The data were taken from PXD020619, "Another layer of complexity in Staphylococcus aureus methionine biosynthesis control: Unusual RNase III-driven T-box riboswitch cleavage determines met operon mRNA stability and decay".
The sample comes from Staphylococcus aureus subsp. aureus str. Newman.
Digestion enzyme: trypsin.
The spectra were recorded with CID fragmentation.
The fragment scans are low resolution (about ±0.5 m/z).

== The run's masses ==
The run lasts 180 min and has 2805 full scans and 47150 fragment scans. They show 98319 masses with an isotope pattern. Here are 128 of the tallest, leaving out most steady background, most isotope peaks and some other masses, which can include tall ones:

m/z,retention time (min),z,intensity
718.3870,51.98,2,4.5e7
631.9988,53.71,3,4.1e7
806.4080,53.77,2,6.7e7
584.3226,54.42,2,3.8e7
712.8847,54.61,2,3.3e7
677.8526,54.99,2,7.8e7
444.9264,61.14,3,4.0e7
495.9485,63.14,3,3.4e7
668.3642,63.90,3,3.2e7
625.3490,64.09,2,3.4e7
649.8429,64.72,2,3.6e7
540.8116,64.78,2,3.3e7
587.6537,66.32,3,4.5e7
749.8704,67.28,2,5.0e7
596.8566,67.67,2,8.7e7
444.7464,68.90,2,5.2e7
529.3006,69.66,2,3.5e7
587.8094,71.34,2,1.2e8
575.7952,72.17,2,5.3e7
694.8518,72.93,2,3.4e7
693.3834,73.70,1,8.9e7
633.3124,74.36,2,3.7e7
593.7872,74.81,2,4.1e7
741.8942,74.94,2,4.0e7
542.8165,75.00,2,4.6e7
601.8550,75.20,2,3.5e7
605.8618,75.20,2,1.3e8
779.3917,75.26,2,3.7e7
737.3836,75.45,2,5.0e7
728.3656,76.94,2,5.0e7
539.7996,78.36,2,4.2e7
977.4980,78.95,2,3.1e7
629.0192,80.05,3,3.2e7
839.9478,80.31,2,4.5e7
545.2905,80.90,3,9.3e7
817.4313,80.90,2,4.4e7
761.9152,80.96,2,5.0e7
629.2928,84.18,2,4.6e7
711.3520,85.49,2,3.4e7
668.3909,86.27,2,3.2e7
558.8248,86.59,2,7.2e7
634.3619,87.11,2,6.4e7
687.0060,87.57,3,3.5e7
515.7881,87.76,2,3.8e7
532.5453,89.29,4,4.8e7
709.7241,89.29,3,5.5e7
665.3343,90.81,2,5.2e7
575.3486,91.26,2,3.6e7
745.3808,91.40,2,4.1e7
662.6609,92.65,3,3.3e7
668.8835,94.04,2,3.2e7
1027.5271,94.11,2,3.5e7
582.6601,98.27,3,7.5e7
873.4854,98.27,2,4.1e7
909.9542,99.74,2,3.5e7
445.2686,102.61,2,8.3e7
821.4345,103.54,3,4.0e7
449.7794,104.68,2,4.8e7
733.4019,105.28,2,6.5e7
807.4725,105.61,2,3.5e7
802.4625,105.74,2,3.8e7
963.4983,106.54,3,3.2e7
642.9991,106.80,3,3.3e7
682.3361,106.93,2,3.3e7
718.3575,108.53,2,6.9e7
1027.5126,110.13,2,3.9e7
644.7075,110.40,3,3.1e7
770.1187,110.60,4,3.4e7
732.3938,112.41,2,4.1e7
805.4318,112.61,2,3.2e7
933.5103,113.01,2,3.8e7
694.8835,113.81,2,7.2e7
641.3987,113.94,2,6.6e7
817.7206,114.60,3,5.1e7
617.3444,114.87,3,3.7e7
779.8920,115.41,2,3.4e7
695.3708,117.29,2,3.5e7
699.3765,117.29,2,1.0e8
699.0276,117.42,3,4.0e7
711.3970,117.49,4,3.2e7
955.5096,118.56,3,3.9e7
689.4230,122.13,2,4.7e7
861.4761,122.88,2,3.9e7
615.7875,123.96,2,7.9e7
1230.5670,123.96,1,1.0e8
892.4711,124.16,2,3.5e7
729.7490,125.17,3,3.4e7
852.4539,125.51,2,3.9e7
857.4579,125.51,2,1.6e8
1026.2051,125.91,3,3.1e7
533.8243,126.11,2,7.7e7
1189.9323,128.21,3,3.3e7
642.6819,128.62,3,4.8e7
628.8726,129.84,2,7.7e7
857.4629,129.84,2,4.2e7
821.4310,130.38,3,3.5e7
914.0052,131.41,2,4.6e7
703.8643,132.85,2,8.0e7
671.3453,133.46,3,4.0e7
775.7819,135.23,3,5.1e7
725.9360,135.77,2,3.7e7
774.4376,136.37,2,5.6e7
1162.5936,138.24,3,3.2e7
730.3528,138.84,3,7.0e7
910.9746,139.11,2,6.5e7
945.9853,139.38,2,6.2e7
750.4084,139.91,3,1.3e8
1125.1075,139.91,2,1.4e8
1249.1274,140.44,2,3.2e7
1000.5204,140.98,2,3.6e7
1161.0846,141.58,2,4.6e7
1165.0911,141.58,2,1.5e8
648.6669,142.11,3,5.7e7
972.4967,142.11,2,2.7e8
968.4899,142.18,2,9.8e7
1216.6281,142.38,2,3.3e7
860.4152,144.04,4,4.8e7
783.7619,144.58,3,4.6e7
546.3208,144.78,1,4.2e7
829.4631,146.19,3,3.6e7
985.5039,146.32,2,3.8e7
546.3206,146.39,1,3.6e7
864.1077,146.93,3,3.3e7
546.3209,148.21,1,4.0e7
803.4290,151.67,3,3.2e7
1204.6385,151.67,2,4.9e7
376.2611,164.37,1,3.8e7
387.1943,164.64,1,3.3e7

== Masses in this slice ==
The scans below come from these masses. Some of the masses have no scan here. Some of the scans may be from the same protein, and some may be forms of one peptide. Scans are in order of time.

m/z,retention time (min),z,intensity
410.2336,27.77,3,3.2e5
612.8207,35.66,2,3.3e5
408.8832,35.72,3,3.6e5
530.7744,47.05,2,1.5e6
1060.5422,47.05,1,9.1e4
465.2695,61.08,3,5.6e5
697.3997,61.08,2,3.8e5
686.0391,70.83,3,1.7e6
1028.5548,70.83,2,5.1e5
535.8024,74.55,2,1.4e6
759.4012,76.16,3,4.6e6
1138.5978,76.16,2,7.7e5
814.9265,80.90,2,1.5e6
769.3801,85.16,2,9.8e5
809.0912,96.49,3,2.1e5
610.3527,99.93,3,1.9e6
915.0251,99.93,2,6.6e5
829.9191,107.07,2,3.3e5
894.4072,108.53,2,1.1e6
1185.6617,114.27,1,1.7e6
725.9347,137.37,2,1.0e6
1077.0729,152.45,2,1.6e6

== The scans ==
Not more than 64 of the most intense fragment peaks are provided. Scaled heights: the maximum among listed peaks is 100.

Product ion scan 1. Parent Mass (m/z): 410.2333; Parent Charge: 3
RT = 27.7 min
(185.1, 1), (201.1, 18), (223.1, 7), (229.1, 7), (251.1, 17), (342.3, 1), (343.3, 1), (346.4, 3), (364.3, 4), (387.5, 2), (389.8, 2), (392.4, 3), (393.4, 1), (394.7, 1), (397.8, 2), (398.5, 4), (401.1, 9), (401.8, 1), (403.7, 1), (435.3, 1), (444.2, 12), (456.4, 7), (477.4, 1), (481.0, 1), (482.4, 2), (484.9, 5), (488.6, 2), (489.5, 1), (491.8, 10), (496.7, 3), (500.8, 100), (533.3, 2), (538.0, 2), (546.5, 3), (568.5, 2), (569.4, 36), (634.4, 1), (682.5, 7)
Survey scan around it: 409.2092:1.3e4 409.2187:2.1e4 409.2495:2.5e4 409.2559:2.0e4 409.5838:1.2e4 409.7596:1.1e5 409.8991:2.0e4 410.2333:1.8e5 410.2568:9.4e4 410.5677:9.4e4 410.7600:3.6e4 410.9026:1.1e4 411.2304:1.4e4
Top hit: DIITDEDK[+8.0142]K[+8.0142]K[+8.0142] (confidence 0.45) / another sequence or form (confidence 0.55)
Peak identities:
201.1: a2+
229.1: b2+
444.2: y7++
491.8: y8-H2O++
500.8: y8++
538.0: b9++

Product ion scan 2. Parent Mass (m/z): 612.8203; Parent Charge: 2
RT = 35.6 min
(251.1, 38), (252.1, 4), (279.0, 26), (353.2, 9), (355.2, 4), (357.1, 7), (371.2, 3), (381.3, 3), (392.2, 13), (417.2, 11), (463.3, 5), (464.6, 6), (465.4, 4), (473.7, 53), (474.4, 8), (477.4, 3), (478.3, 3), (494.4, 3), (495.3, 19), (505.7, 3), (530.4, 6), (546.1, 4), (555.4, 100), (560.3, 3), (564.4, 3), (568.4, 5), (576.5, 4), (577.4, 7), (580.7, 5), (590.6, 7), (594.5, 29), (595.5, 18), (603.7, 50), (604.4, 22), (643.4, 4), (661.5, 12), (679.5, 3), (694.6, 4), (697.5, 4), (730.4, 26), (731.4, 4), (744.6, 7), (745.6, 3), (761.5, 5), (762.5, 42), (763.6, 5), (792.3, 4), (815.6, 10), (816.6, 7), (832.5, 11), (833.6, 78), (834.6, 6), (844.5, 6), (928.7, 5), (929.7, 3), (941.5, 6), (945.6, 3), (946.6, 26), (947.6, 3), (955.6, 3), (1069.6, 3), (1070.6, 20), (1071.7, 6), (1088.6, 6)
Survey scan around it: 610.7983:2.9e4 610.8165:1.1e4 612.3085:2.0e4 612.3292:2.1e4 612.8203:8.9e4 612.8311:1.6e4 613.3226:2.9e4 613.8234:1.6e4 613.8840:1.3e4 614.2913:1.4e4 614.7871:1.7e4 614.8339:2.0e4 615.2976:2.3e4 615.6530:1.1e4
Top hit: DYLATR[+10.0083]PNEK[+8.0142] (confidence 0.99)
Peak identities:
251.1: a2+
279.0: b2+
381.3: y3-NH3+
392.2: b3+
417.2: y7++
463.3: b4+
473.7: y8++
477.4: y4-H2O+
495.3: y4+
555.4: y9++
564.4: b5+
603.7: prec-H2O++
643.4: y5-H2O+
661.5: y5+
730.4: b6+
731.4: b6+ isotope
744.6: y6-H2O+
762.5: y6+
763.6: y6+ isotope
815.6: y7-H2O+
833.6: y7+
834.6: y7+ isotope
941.5: b8+
946.6: y8+
947.6: y8+ isotope
1070.6: b9+
1071.7: b9+ isotope

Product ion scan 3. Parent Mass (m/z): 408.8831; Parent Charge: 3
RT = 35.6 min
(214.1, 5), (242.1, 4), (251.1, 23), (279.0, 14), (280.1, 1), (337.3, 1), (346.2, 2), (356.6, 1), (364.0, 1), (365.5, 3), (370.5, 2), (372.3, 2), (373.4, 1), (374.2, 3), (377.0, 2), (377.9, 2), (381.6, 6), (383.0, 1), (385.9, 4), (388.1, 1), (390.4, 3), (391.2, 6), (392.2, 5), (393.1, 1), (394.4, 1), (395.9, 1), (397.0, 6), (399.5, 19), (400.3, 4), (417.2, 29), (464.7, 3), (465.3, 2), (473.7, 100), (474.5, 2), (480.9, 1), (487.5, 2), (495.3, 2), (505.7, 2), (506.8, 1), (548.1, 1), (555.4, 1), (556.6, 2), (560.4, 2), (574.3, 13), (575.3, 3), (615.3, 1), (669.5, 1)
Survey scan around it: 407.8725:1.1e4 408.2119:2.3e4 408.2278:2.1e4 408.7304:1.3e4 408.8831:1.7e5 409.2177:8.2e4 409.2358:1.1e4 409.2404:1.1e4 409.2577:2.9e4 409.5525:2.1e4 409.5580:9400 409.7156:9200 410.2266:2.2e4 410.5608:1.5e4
Same neutral mass as scan 2, at another charge and at about the same time. The peaks in common include scan 2's b2+, y4+, y7++ and y8++.
Top hit: DYLATR[+10.0083]PNEK[+8.0142] (confidence 0.99)
Peak identities:
251.1: a2+
279.0: b2+
374.2: b3-H2O+
381.6: y6++
417.2: y7++
473.7: y8++
495.3: y4+

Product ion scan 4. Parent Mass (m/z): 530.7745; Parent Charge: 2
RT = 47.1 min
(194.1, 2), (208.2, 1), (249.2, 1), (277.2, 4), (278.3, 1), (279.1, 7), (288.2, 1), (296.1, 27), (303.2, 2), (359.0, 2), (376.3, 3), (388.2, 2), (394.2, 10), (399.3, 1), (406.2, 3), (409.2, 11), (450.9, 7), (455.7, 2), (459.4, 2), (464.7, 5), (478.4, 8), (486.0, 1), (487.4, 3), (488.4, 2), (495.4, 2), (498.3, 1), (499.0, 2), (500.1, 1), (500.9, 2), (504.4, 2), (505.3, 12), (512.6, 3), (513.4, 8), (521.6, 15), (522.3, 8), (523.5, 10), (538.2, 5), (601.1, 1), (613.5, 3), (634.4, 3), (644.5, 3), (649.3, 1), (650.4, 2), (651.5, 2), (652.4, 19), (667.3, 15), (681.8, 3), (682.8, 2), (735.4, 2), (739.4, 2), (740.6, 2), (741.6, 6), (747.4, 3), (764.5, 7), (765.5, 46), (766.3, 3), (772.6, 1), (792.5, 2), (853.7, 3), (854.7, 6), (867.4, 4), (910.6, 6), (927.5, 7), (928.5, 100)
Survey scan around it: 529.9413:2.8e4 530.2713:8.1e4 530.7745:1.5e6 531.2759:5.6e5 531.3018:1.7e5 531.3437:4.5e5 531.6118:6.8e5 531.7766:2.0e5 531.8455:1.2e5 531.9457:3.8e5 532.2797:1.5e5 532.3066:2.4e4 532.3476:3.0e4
Top hit: GK[+8.0142]TVEELYN (confidence 0.99)
Peak identities:
194.1: b2+
277.2: b3-H2O+
279.1: y2-NH3+
296.1: y2+
376.3: b4-H2O+
394.2: b4+
409.2: y3+
505.3: b5-H2O+
521.6: prec-H2O++
523.5: b5+
538.2: y4+
634.4: b6-H2O+
652.4: b6+
667.3: y5+
747.4: b7-H2O+
765.5: b7+
766.3: b7+ isotope
867.4: y7+
910.6: b8-H2O+
928.5: b8+

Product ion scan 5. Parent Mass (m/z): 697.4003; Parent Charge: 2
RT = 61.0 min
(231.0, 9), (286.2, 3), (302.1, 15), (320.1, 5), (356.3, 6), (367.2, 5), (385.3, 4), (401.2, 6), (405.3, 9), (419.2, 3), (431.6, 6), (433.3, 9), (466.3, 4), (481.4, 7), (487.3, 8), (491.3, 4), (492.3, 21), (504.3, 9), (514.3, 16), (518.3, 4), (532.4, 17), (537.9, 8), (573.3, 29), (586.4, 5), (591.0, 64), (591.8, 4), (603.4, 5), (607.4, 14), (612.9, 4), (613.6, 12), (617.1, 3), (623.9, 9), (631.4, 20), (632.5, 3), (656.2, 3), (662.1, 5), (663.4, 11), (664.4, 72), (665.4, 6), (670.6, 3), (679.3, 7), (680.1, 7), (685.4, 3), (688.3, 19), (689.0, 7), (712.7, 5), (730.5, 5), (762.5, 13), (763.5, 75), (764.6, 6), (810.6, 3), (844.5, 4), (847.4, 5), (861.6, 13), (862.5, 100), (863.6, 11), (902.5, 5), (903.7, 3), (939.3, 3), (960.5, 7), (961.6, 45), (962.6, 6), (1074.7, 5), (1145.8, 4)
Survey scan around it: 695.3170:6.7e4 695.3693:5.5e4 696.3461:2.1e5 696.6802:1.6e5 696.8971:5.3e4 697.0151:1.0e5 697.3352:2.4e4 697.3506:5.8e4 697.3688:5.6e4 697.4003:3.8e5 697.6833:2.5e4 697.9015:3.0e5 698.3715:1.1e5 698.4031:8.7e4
Top hit: FTALVVVGDK[+8.0142]NGR[+10.0083] (confidence 0.99)
Peak identities:
231.0: b2-H2O+
302.1: b3-H2O+
320.1: b3+
356.3: y3+
405.3: a4+
433.3: b4+
481.4: y9++
492.3: y4+
514.3: b5-H2O+
532.4: b5+
537.9: y10++
573.3: y11++
603.4: a6+
607.4: y5+
613.6: b6-H2O+
623.9: y12++
631.4: b6+
632.5: b6+ isotope
664.4: y6+
665.4: y6+ isotope
688.3: prec-H2O++
730.5: b7+
763.5: y7+
764.6: y7+ isotope
844.5: y8-H2O+
862.5: y8+
863.6: y8+ isotope
902.5: b9+
903.7: b9+ isotope
961.6: y9+
962.6: y9+ isotope
1074.7: y10+
1145.8: y11+

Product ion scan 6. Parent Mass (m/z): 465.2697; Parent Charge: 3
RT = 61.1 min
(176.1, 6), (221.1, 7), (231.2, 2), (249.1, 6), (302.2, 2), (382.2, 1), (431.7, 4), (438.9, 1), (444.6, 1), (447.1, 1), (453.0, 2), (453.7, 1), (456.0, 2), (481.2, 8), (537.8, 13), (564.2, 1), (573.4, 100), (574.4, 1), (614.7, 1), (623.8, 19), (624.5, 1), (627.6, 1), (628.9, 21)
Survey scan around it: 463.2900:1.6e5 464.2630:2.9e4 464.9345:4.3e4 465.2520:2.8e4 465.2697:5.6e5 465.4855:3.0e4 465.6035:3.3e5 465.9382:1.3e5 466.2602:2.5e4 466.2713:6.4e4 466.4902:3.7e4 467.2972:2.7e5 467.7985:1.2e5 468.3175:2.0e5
The same neutral mass as scan 5, at another charge and at about the same time. Shared peaks include that scan's y9++, y10++, y11++ and y12++.
Top hit: FTALVVVGDK[+8.0142]NGR[+10.0083] (confidence 0.99)
Peak identities:
221.1: a2+
249.1: b2+
302.2: b3-H2O+
431.7: y8++
481.2: y9++
537.8: y10++
573.4: y11++
623.8: y12++

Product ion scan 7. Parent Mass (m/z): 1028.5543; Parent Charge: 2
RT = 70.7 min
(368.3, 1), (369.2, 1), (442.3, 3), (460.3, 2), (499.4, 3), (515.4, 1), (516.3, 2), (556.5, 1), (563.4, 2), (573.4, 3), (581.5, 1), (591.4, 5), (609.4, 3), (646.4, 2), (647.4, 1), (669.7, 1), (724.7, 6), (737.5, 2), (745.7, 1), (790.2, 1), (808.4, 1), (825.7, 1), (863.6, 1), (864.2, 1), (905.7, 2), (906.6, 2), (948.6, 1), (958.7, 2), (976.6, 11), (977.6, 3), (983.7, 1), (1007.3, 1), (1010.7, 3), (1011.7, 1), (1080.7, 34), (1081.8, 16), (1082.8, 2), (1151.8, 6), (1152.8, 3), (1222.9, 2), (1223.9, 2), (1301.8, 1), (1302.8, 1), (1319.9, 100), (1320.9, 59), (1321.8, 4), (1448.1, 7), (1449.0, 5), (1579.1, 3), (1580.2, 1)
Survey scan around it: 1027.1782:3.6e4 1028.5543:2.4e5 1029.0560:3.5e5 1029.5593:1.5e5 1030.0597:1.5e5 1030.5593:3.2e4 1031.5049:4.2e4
Top hit: SGSVFMKPAAPGTGVIAGGPVR (confidence 0.99)
Peak identities:
460.3: b5-H2O+
556.5: y6+
591.4: b6-H2O+
609.4: b6+
724.7: y16++
737.5: b7+
825.7: y9+
905.7: b9+
906.6: b9+ isotope
976.6: b10+
977.6: b10+ isotope
1080.7: y12+
1081.8: y12+ isotope
1151.8: y13+
1152.8: y13+ isotope
1222.9: y14+
1223.9: y14+ isotope
1319.9: y15+
1320.9: y15+ isotope
1448.1: y16+
1449.0: y16+ isotope
1579.1: y17+
1580.2: y17+ isotope

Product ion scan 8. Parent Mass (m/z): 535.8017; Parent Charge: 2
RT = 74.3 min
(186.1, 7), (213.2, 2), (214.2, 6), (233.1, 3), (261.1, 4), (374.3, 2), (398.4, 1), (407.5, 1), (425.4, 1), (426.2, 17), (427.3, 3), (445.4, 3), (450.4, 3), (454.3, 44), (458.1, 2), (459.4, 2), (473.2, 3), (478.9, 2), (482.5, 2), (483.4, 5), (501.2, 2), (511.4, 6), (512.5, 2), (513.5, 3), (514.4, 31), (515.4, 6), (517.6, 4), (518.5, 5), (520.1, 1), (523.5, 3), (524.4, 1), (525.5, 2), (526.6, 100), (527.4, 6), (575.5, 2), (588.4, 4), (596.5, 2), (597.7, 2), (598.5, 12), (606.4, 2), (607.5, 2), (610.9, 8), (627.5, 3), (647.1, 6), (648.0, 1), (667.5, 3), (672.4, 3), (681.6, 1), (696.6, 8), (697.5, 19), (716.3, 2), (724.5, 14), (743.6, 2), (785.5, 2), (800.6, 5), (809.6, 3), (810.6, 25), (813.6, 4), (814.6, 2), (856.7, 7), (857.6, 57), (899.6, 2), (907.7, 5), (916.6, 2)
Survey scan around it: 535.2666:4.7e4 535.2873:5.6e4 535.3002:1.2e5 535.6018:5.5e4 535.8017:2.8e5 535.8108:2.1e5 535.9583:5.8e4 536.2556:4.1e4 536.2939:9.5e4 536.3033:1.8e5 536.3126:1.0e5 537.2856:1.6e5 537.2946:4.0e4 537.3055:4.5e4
Top hit: YPLVDGALSK[+8.0142] (confidence 0.99)
Peak identities:
233.1: a2+
261.1: b2+
374.3: b3+
426.2: y4+
427.3: y4+ isotope
445.4: a4+
454.3: y9++
483.4: y5+
526.6: prec-H2O++
588.4: b5+
598.5: y6+
627.5: b6-H2O+
697.5: y7+
810.6: y8+
907.7: y9+
916.6: b9+

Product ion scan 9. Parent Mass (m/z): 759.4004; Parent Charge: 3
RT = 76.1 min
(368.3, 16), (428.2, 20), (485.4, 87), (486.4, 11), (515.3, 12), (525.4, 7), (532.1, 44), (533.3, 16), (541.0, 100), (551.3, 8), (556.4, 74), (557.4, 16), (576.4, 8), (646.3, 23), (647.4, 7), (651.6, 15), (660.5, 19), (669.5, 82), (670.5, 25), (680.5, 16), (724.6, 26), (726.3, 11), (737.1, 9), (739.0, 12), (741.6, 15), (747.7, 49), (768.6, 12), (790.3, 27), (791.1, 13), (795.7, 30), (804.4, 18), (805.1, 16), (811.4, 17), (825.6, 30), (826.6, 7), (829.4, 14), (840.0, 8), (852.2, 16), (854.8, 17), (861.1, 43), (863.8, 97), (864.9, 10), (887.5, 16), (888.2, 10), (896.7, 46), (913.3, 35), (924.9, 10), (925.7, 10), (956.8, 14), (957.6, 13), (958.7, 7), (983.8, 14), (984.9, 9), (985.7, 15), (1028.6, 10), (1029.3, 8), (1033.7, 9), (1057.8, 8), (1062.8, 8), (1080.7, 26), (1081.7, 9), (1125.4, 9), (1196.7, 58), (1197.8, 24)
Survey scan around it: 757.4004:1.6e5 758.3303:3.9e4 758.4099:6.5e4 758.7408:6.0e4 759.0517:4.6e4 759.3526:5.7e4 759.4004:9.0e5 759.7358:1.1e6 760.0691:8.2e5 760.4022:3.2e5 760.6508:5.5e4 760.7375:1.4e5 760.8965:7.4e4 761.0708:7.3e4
Relative to scan 7, the neutral mass is about 220.09 Da heavier. The peaks in common include that scan's y6+, y9+, y12+ and y16++. Moved by the same mass: scan 7's b6+ to 829.4 (b8+ here), b10+ to 1196.7 (b12+ here).
Top hit: YGSGSVFMKPAAPGTGVIAGGPVR (confidence 0.99)
Peak identities:
428.2: y4+
485.4: y5+
486.4: y5+ isotope
532.1: y12-H2O++
541.0: y12++
551.3: b6+
556.4: y6+
557.4: y6+ isotope
576.4: y13++ or y18+++
660.5: y15++
669.5: y7+
670.5: y7+ isotope
724.6: y16++
768.6: y8+
790.3: y17++
795.7: b17-H2O++
811.4: b8-H2O+
825.6: y9+
826.6: y9+ isotope
829.4: b8+
861.1: b18++
863.8: y18++
887.5: b19-H2O++
896.7: b19++
913.3: y19++
956.8: y20++
983.8: y11+
984.9: y11+ isotope
1028.6: y22++
1080.7: y12+
1081.7: y12+ isotope
1196.7: b12+
1197.8: b12+ isotope

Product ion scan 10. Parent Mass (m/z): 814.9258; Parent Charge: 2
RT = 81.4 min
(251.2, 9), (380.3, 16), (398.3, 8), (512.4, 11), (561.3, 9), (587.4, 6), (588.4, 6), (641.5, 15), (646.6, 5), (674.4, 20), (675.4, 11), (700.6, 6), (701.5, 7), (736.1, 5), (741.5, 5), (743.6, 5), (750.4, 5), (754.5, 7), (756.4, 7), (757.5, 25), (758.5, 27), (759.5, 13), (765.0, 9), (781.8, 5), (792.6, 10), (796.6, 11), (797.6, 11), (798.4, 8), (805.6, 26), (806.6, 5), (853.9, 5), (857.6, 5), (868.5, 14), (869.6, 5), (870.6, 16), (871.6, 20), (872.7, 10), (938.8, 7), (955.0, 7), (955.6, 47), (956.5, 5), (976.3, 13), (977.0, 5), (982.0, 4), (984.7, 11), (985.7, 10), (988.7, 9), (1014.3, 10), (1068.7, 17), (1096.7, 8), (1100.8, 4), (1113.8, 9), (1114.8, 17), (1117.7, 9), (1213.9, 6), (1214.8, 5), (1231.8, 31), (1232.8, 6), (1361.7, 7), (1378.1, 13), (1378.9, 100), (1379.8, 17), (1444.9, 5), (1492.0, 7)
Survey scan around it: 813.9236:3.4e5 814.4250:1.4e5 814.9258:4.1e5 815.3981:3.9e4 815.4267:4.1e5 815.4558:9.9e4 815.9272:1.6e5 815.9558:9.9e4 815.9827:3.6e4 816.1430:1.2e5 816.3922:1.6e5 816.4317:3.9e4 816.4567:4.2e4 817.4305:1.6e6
Top hit: HIFYLSNIENNVR[+10.0083] (confidence 0.99)
Peak identities:
251.2: b2+
380.3: b3-H2O+
512.4: y4+
561.3: b4+
641.5: y5+
646.6: a5+
674.4: b5+
743.6: b6-H2O+
754.5: y6+
857.6: b7-H2O+
868.5: y7+
869.6: y7+ isotope
955.6: y8+
956.5: y8+ isotope
988.7: b8+
1068.7: y9+
1100.8: b9-NH3+
1117.7: b9+
1231.8: y10+
1232.8: y10+ isotope
1361.7: y11-NH3+
1378.9: y11+
1379.8: y11+ isotope
1444.9: b12+
1492.0: y12+

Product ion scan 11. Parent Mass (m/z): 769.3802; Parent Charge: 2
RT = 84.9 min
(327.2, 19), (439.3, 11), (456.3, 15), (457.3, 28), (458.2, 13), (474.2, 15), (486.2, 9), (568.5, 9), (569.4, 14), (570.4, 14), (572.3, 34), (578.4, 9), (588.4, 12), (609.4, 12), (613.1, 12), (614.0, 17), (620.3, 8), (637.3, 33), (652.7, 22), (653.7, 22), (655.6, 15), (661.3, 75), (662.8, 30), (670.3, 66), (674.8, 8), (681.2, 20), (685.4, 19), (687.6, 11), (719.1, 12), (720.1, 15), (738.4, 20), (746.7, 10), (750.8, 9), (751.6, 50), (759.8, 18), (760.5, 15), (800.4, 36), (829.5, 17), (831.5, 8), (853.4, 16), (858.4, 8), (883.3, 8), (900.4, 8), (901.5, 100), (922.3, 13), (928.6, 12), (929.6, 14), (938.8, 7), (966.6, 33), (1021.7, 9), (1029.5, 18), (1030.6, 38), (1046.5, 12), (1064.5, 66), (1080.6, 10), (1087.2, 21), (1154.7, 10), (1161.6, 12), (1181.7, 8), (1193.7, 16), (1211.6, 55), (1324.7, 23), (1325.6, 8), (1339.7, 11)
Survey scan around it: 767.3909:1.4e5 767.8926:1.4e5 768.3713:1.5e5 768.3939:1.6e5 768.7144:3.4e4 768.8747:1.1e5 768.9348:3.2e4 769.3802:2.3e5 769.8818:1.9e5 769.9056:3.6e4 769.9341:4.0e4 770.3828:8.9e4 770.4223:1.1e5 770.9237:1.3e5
Top hit: VVQFYTDLNTDGR[+10.0083] (confidence 0.99)
Peak identities:
327.2: b3+
456.3: b4-H2O+
457.3: b4-NH3+
458.2: y4+
474.2: b4+
572.3: y5+
609.4: a5+
620.3: b5-NH3+
637.3: b5+
661.3: y11-H2O++
670.3: y11++
685.4: y6+
720.1: y12++
738.4: b6+
760.5: prec-H2O++
800.4: y7+
853.4: b7+
901.5: y8+
966.6: b8+
1046.5: y9-H2O+
1064.5: y9+
1080.6: b9+
1181.7: b10+
1211.6: y10+
1339.7: y11+

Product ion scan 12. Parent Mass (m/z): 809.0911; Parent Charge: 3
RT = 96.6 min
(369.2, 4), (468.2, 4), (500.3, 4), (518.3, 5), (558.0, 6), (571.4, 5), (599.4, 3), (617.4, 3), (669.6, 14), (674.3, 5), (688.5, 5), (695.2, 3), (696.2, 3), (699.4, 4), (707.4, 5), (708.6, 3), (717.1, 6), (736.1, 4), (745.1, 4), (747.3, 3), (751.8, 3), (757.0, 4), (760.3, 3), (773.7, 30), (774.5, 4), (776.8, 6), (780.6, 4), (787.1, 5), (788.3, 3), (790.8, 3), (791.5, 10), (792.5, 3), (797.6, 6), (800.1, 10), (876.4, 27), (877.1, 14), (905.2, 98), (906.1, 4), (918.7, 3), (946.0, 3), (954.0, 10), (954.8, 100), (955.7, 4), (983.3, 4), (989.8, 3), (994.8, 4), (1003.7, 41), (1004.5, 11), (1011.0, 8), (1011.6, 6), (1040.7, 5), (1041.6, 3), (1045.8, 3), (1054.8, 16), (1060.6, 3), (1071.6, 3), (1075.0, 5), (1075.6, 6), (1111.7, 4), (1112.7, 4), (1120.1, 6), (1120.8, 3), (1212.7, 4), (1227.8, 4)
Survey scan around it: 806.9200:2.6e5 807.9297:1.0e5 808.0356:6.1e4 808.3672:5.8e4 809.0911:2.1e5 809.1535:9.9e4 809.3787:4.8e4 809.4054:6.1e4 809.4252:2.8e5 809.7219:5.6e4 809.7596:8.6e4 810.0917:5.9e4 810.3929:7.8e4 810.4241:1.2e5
Top hit: GEMSIVGPR[+10.0083]PALYNQYELIEK[+8.0142] (confidence 0.90)
Peak identities:
518.3: b5+
617.4: b6+
674.3: b7+
745.1: y12++
876.4: y14++
905.2: y15++
954.8: y16++
1054.8: y18++
1071.6: b19++
1120.1: y19++

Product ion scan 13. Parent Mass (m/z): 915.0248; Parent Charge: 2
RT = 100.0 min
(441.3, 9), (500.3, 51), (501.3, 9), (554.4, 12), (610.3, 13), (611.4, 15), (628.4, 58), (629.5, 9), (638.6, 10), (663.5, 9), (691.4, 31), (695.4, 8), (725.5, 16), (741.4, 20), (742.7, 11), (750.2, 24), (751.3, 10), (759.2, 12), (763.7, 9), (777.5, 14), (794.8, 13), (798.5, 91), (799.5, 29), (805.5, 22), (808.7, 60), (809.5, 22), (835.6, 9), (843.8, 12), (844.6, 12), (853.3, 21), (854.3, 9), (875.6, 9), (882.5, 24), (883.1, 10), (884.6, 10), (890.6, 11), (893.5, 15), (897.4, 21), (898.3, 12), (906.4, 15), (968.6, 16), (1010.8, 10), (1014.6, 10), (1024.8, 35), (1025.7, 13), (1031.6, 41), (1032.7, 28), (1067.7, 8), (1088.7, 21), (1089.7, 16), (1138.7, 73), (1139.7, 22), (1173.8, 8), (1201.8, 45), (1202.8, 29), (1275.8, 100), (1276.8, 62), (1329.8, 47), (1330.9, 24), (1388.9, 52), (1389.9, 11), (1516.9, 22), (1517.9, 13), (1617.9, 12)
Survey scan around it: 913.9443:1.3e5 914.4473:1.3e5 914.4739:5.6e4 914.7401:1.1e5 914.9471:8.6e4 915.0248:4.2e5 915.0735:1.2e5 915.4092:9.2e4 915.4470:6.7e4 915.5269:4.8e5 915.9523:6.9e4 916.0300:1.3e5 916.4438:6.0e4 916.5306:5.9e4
Top hit: AAAVQIHNLLGIQPFAR[+10.0083] (confidence 0.99)
Peak identities:
441.3: b5+
500.3: y4+
501.3: y4+ isotope
554.4: b6+
610.3: y5-H2O+
611.4: y5-NH3+
628.4: y5+
629.5: y5+ isotope
638.6: y11++
663.5: a7+
691.4: b7+
741.4: y6+
759.2: y13++
798.5: y7+
799.5: y7+ isotope
805.5: b8+
808.7: y14++
890.6: a9+
906.4: prec-H2O++
1014.6: b10-NH3+
1024.8: y9+
1025.7: y9+ isotope
1031.6: b10+
1032.7: b10+ isotope
1088.7: b11+
1089.7: b11+ isotope
1138.7: y10+
1139.7: y10+ isotope
1173.8: a12+
1201.8: b12+
1202.8: b12+ isotope
1275.8: y11+
1276.8: y11+ isotope
1329.8: b13+
1330.9: b13+ isotope
1388.9: y12+
1389.9: y12+ isotope
1516.9: y13+
1517.9: y13+ isotope

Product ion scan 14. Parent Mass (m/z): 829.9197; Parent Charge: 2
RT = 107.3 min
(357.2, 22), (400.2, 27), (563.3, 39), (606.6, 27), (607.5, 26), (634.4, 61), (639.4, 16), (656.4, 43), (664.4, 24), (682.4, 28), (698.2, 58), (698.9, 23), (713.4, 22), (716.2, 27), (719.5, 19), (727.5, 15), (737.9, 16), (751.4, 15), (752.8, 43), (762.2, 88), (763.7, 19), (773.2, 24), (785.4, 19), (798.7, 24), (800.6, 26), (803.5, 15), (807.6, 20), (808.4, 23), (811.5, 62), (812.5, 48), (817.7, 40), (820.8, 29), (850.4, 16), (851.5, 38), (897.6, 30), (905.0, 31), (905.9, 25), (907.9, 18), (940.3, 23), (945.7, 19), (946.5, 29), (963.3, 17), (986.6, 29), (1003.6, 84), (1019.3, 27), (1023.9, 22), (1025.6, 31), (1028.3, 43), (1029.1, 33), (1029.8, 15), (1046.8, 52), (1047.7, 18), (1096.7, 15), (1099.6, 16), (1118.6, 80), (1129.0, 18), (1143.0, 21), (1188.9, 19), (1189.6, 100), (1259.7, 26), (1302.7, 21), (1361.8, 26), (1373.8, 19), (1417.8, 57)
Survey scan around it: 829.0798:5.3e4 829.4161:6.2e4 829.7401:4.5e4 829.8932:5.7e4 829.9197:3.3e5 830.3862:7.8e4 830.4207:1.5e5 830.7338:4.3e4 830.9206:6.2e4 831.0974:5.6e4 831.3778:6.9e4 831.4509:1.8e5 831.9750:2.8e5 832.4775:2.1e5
Top hit: LQDIADGLAQAYNMK[+8.0142] (confidence 0.99)
Peak identities:
357.2: b3+
400.2: y3+
563.3: y4+
634.4: y5+
639.4: b6-NH3+
656.4: b6+
713.4: b7+
762.2: y6+
808.4: b8-H2O+
897.6: b9+
946.5: y8+
1003.6: y9+
1025.6: b10+
1096.7: b11+
1118.6: y10+
1189.6: y11+
1259.7: b12+
1302.7: y12+
1373.8: b13+
1417.8: y13+

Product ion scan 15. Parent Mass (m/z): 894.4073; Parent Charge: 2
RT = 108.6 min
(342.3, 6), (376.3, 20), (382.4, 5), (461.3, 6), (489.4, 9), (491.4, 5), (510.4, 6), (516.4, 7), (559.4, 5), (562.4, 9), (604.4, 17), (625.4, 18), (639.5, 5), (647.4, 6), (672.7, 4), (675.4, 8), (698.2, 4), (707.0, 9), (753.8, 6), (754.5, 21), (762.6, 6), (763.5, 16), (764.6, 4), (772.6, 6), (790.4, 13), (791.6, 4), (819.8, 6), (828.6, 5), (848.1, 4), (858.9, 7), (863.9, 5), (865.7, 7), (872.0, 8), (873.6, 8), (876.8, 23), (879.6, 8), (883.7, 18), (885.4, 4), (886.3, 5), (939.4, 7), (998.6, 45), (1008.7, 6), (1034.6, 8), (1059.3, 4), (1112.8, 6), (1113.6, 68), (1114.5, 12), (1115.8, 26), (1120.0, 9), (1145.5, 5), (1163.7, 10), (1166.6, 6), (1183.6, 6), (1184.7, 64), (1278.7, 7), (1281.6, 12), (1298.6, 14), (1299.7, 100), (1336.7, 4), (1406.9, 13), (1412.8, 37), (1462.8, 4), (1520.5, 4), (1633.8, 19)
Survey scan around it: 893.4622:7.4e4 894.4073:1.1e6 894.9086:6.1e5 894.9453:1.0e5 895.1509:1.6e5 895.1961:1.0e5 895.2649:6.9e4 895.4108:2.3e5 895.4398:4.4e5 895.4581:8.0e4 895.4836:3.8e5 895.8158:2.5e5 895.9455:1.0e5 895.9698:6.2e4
Top hit: FDILDADDEEDQNLK[+8.0142] (confidence 0.99)
Peak identities:
376.3: b3+
382.4: y3+
461.3: a4+
489.4: b4+
510.4: y4+
604.4: b5+
625.4: y5+
647.4: a6+
675.4: b6+
707.0: y12++
754.5: y6+
763.5: y13++
772.6: b7-H2O+
790.4: b7+
791.6: b7+ isotope
865.7: y7-H2O+
883.7: y7+
998.6: y8+
1034.6: b9+
1113.6: y9+
1114.5: y9+ isotope
1145.5: b10-H2O+
1163.7: b10+
1166.6: y10-H2O+
1184.7: y10+
1278.7: b11+
1281.6: y11-H2O+
1299.7: y11+
1412.8: y12+
1633.8: b14+

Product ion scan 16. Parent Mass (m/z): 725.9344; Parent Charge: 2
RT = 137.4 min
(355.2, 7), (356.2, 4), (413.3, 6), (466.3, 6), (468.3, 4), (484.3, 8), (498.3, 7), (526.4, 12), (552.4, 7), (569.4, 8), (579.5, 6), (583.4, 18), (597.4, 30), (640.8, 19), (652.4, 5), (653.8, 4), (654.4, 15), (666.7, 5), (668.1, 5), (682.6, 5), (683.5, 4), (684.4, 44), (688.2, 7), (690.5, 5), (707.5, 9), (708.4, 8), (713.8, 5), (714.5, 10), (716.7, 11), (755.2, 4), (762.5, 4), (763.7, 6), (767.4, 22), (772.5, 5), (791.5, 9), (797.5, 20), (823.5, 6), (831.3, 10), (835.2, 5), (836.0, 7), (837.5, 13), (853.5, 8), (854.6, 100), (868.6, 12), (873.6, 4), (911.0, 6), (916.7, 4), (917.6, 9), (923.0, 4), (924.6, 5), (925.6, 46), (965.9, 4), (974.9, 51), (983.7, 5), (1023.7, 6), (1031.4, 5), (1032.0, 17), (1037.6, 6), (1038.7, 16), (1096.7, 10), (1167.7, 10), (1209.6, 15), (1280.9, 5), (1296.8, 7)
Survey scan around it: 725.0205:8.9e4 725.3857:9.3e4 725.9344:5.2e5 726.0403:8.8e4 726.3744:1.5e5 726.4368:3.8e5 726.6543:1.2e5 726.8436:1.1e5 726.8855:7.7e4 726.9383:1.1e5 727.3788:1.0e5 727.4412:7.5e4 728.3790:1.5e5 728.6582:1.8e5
Top hit: AVLELAGITDILSK[+8.0142] (confidence 0.99)
Peak identities:
355.2: y3+
413.3: b4+
468.3: y4+
498.3: a5+
526.4: b5+
569.4: a6+
579.5: b6-H2O+
583.4: y5+
597.4: b6+
640.8: y12++
654.4: b7+
684.4: y6+
690.5: y13++
767.4: b8+
797.5: y7+
837.5: y8-NH3+
854.6: y8+
868.6: b9+
925.6: y9+
983.7: b10+
1038.7: y10+
1096.7: b11+
1167.7: y11+
1280.9: y12+
1296.8: b13+

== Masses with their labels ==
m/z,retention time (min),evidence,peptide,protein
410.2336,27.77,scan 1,DIITDEDK[+8.0142]K[+8.0142]K[+8.0142] (only a guess),"mvaS, if the peptide is right"
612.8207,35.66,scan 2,DYLATR[+10.0083]PNEK[+8.0142],mvaS
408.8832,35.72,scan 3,DYLATR[+10.0083]PNEK[+8.0142],mvaS
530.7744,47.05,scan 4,GK[+8.0142]TVEELYN,rpsE
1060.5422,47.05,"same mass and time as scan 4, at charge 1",GK[+8.0142]TVEELYN,rpsE
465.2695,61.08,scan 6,FTALVVVGDK[+8.0142]NGR[+10.0083],rpsE
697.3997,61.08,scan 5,FTALVVVGDK[+8.0142]NGR[+10.0083],rpsE
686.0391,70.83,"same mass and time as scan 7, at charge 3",SGSVFMKPAAPGTGVIAGGPVR,rpsE
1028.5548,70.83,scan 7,SGSVFMKPAAPGTGVIAGGPVR,rpsE
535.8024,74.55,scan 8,YPLVDGALSK[+8.0142],mvaS
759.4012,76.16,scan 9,YGSGSVFMKPAAPGTGVIAGGPVR,rpsE
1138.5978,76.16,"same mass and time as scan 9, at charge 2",YGSGSVFMKPAAPGTGVIAGGPVR,rpsE
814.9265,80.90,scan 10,HIFYLSNIENNVR[+10.0083],mvaS
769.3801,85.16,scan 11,VVQFYTDLNTDGR[+10.0083],rpoE
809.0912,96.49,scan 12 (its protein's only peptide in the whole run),GEMSIVGPR[+10.0083]PALYNQYELIEK[+8.0142],capM (rests on one peptide)
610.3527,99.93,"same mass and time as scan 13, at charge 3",AAAVQIHNLLGIQPFAR[+10.0083],mvaS
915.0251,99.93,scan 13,AAAVQIHNLLGIQPFAR[+10.0083],mvaS
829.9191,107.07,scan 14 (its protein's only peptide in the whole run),LQDIADGLAQAYNMK[+8.0142],Peptidase M20/M25/M40 family protein (A0A0H3KA43) (rests on one peptide)
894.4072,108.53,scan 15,FDILDADDEEDQNLK[+8.0142],rpoE
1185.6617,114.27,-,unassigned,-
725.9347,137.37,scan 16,AVLELAGITDILSK[+8.0142],rpsE
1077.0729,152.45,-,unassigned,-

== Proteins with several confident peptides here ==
- Scans 2, 3, 8, 10 and 13: 4 peptides of 3-hydroxy-3-methylglutaryl coenzyme A synthase (mvaS, A0A0H3KAI2). These scans cover residues 87-103, 123-132, 193-202 and 370-382 of its 388 residues. Scan 1 may belong here too.
- Scans 4, 5, 6, 7, 9 and 16: 5 peptides of Small ribosomal subunit protein uS5 (rpsE, P66578). These scans cover residues 33-45, 89-126 and 158-166 of its 166 residues.
- Scans 11 and 15: 2 peptides of Probable DNA-directed RNA polymerase subunit delta (rpoE, A6QIX2). These scans cover residues 55-67 and 98-112 of its 176 residues.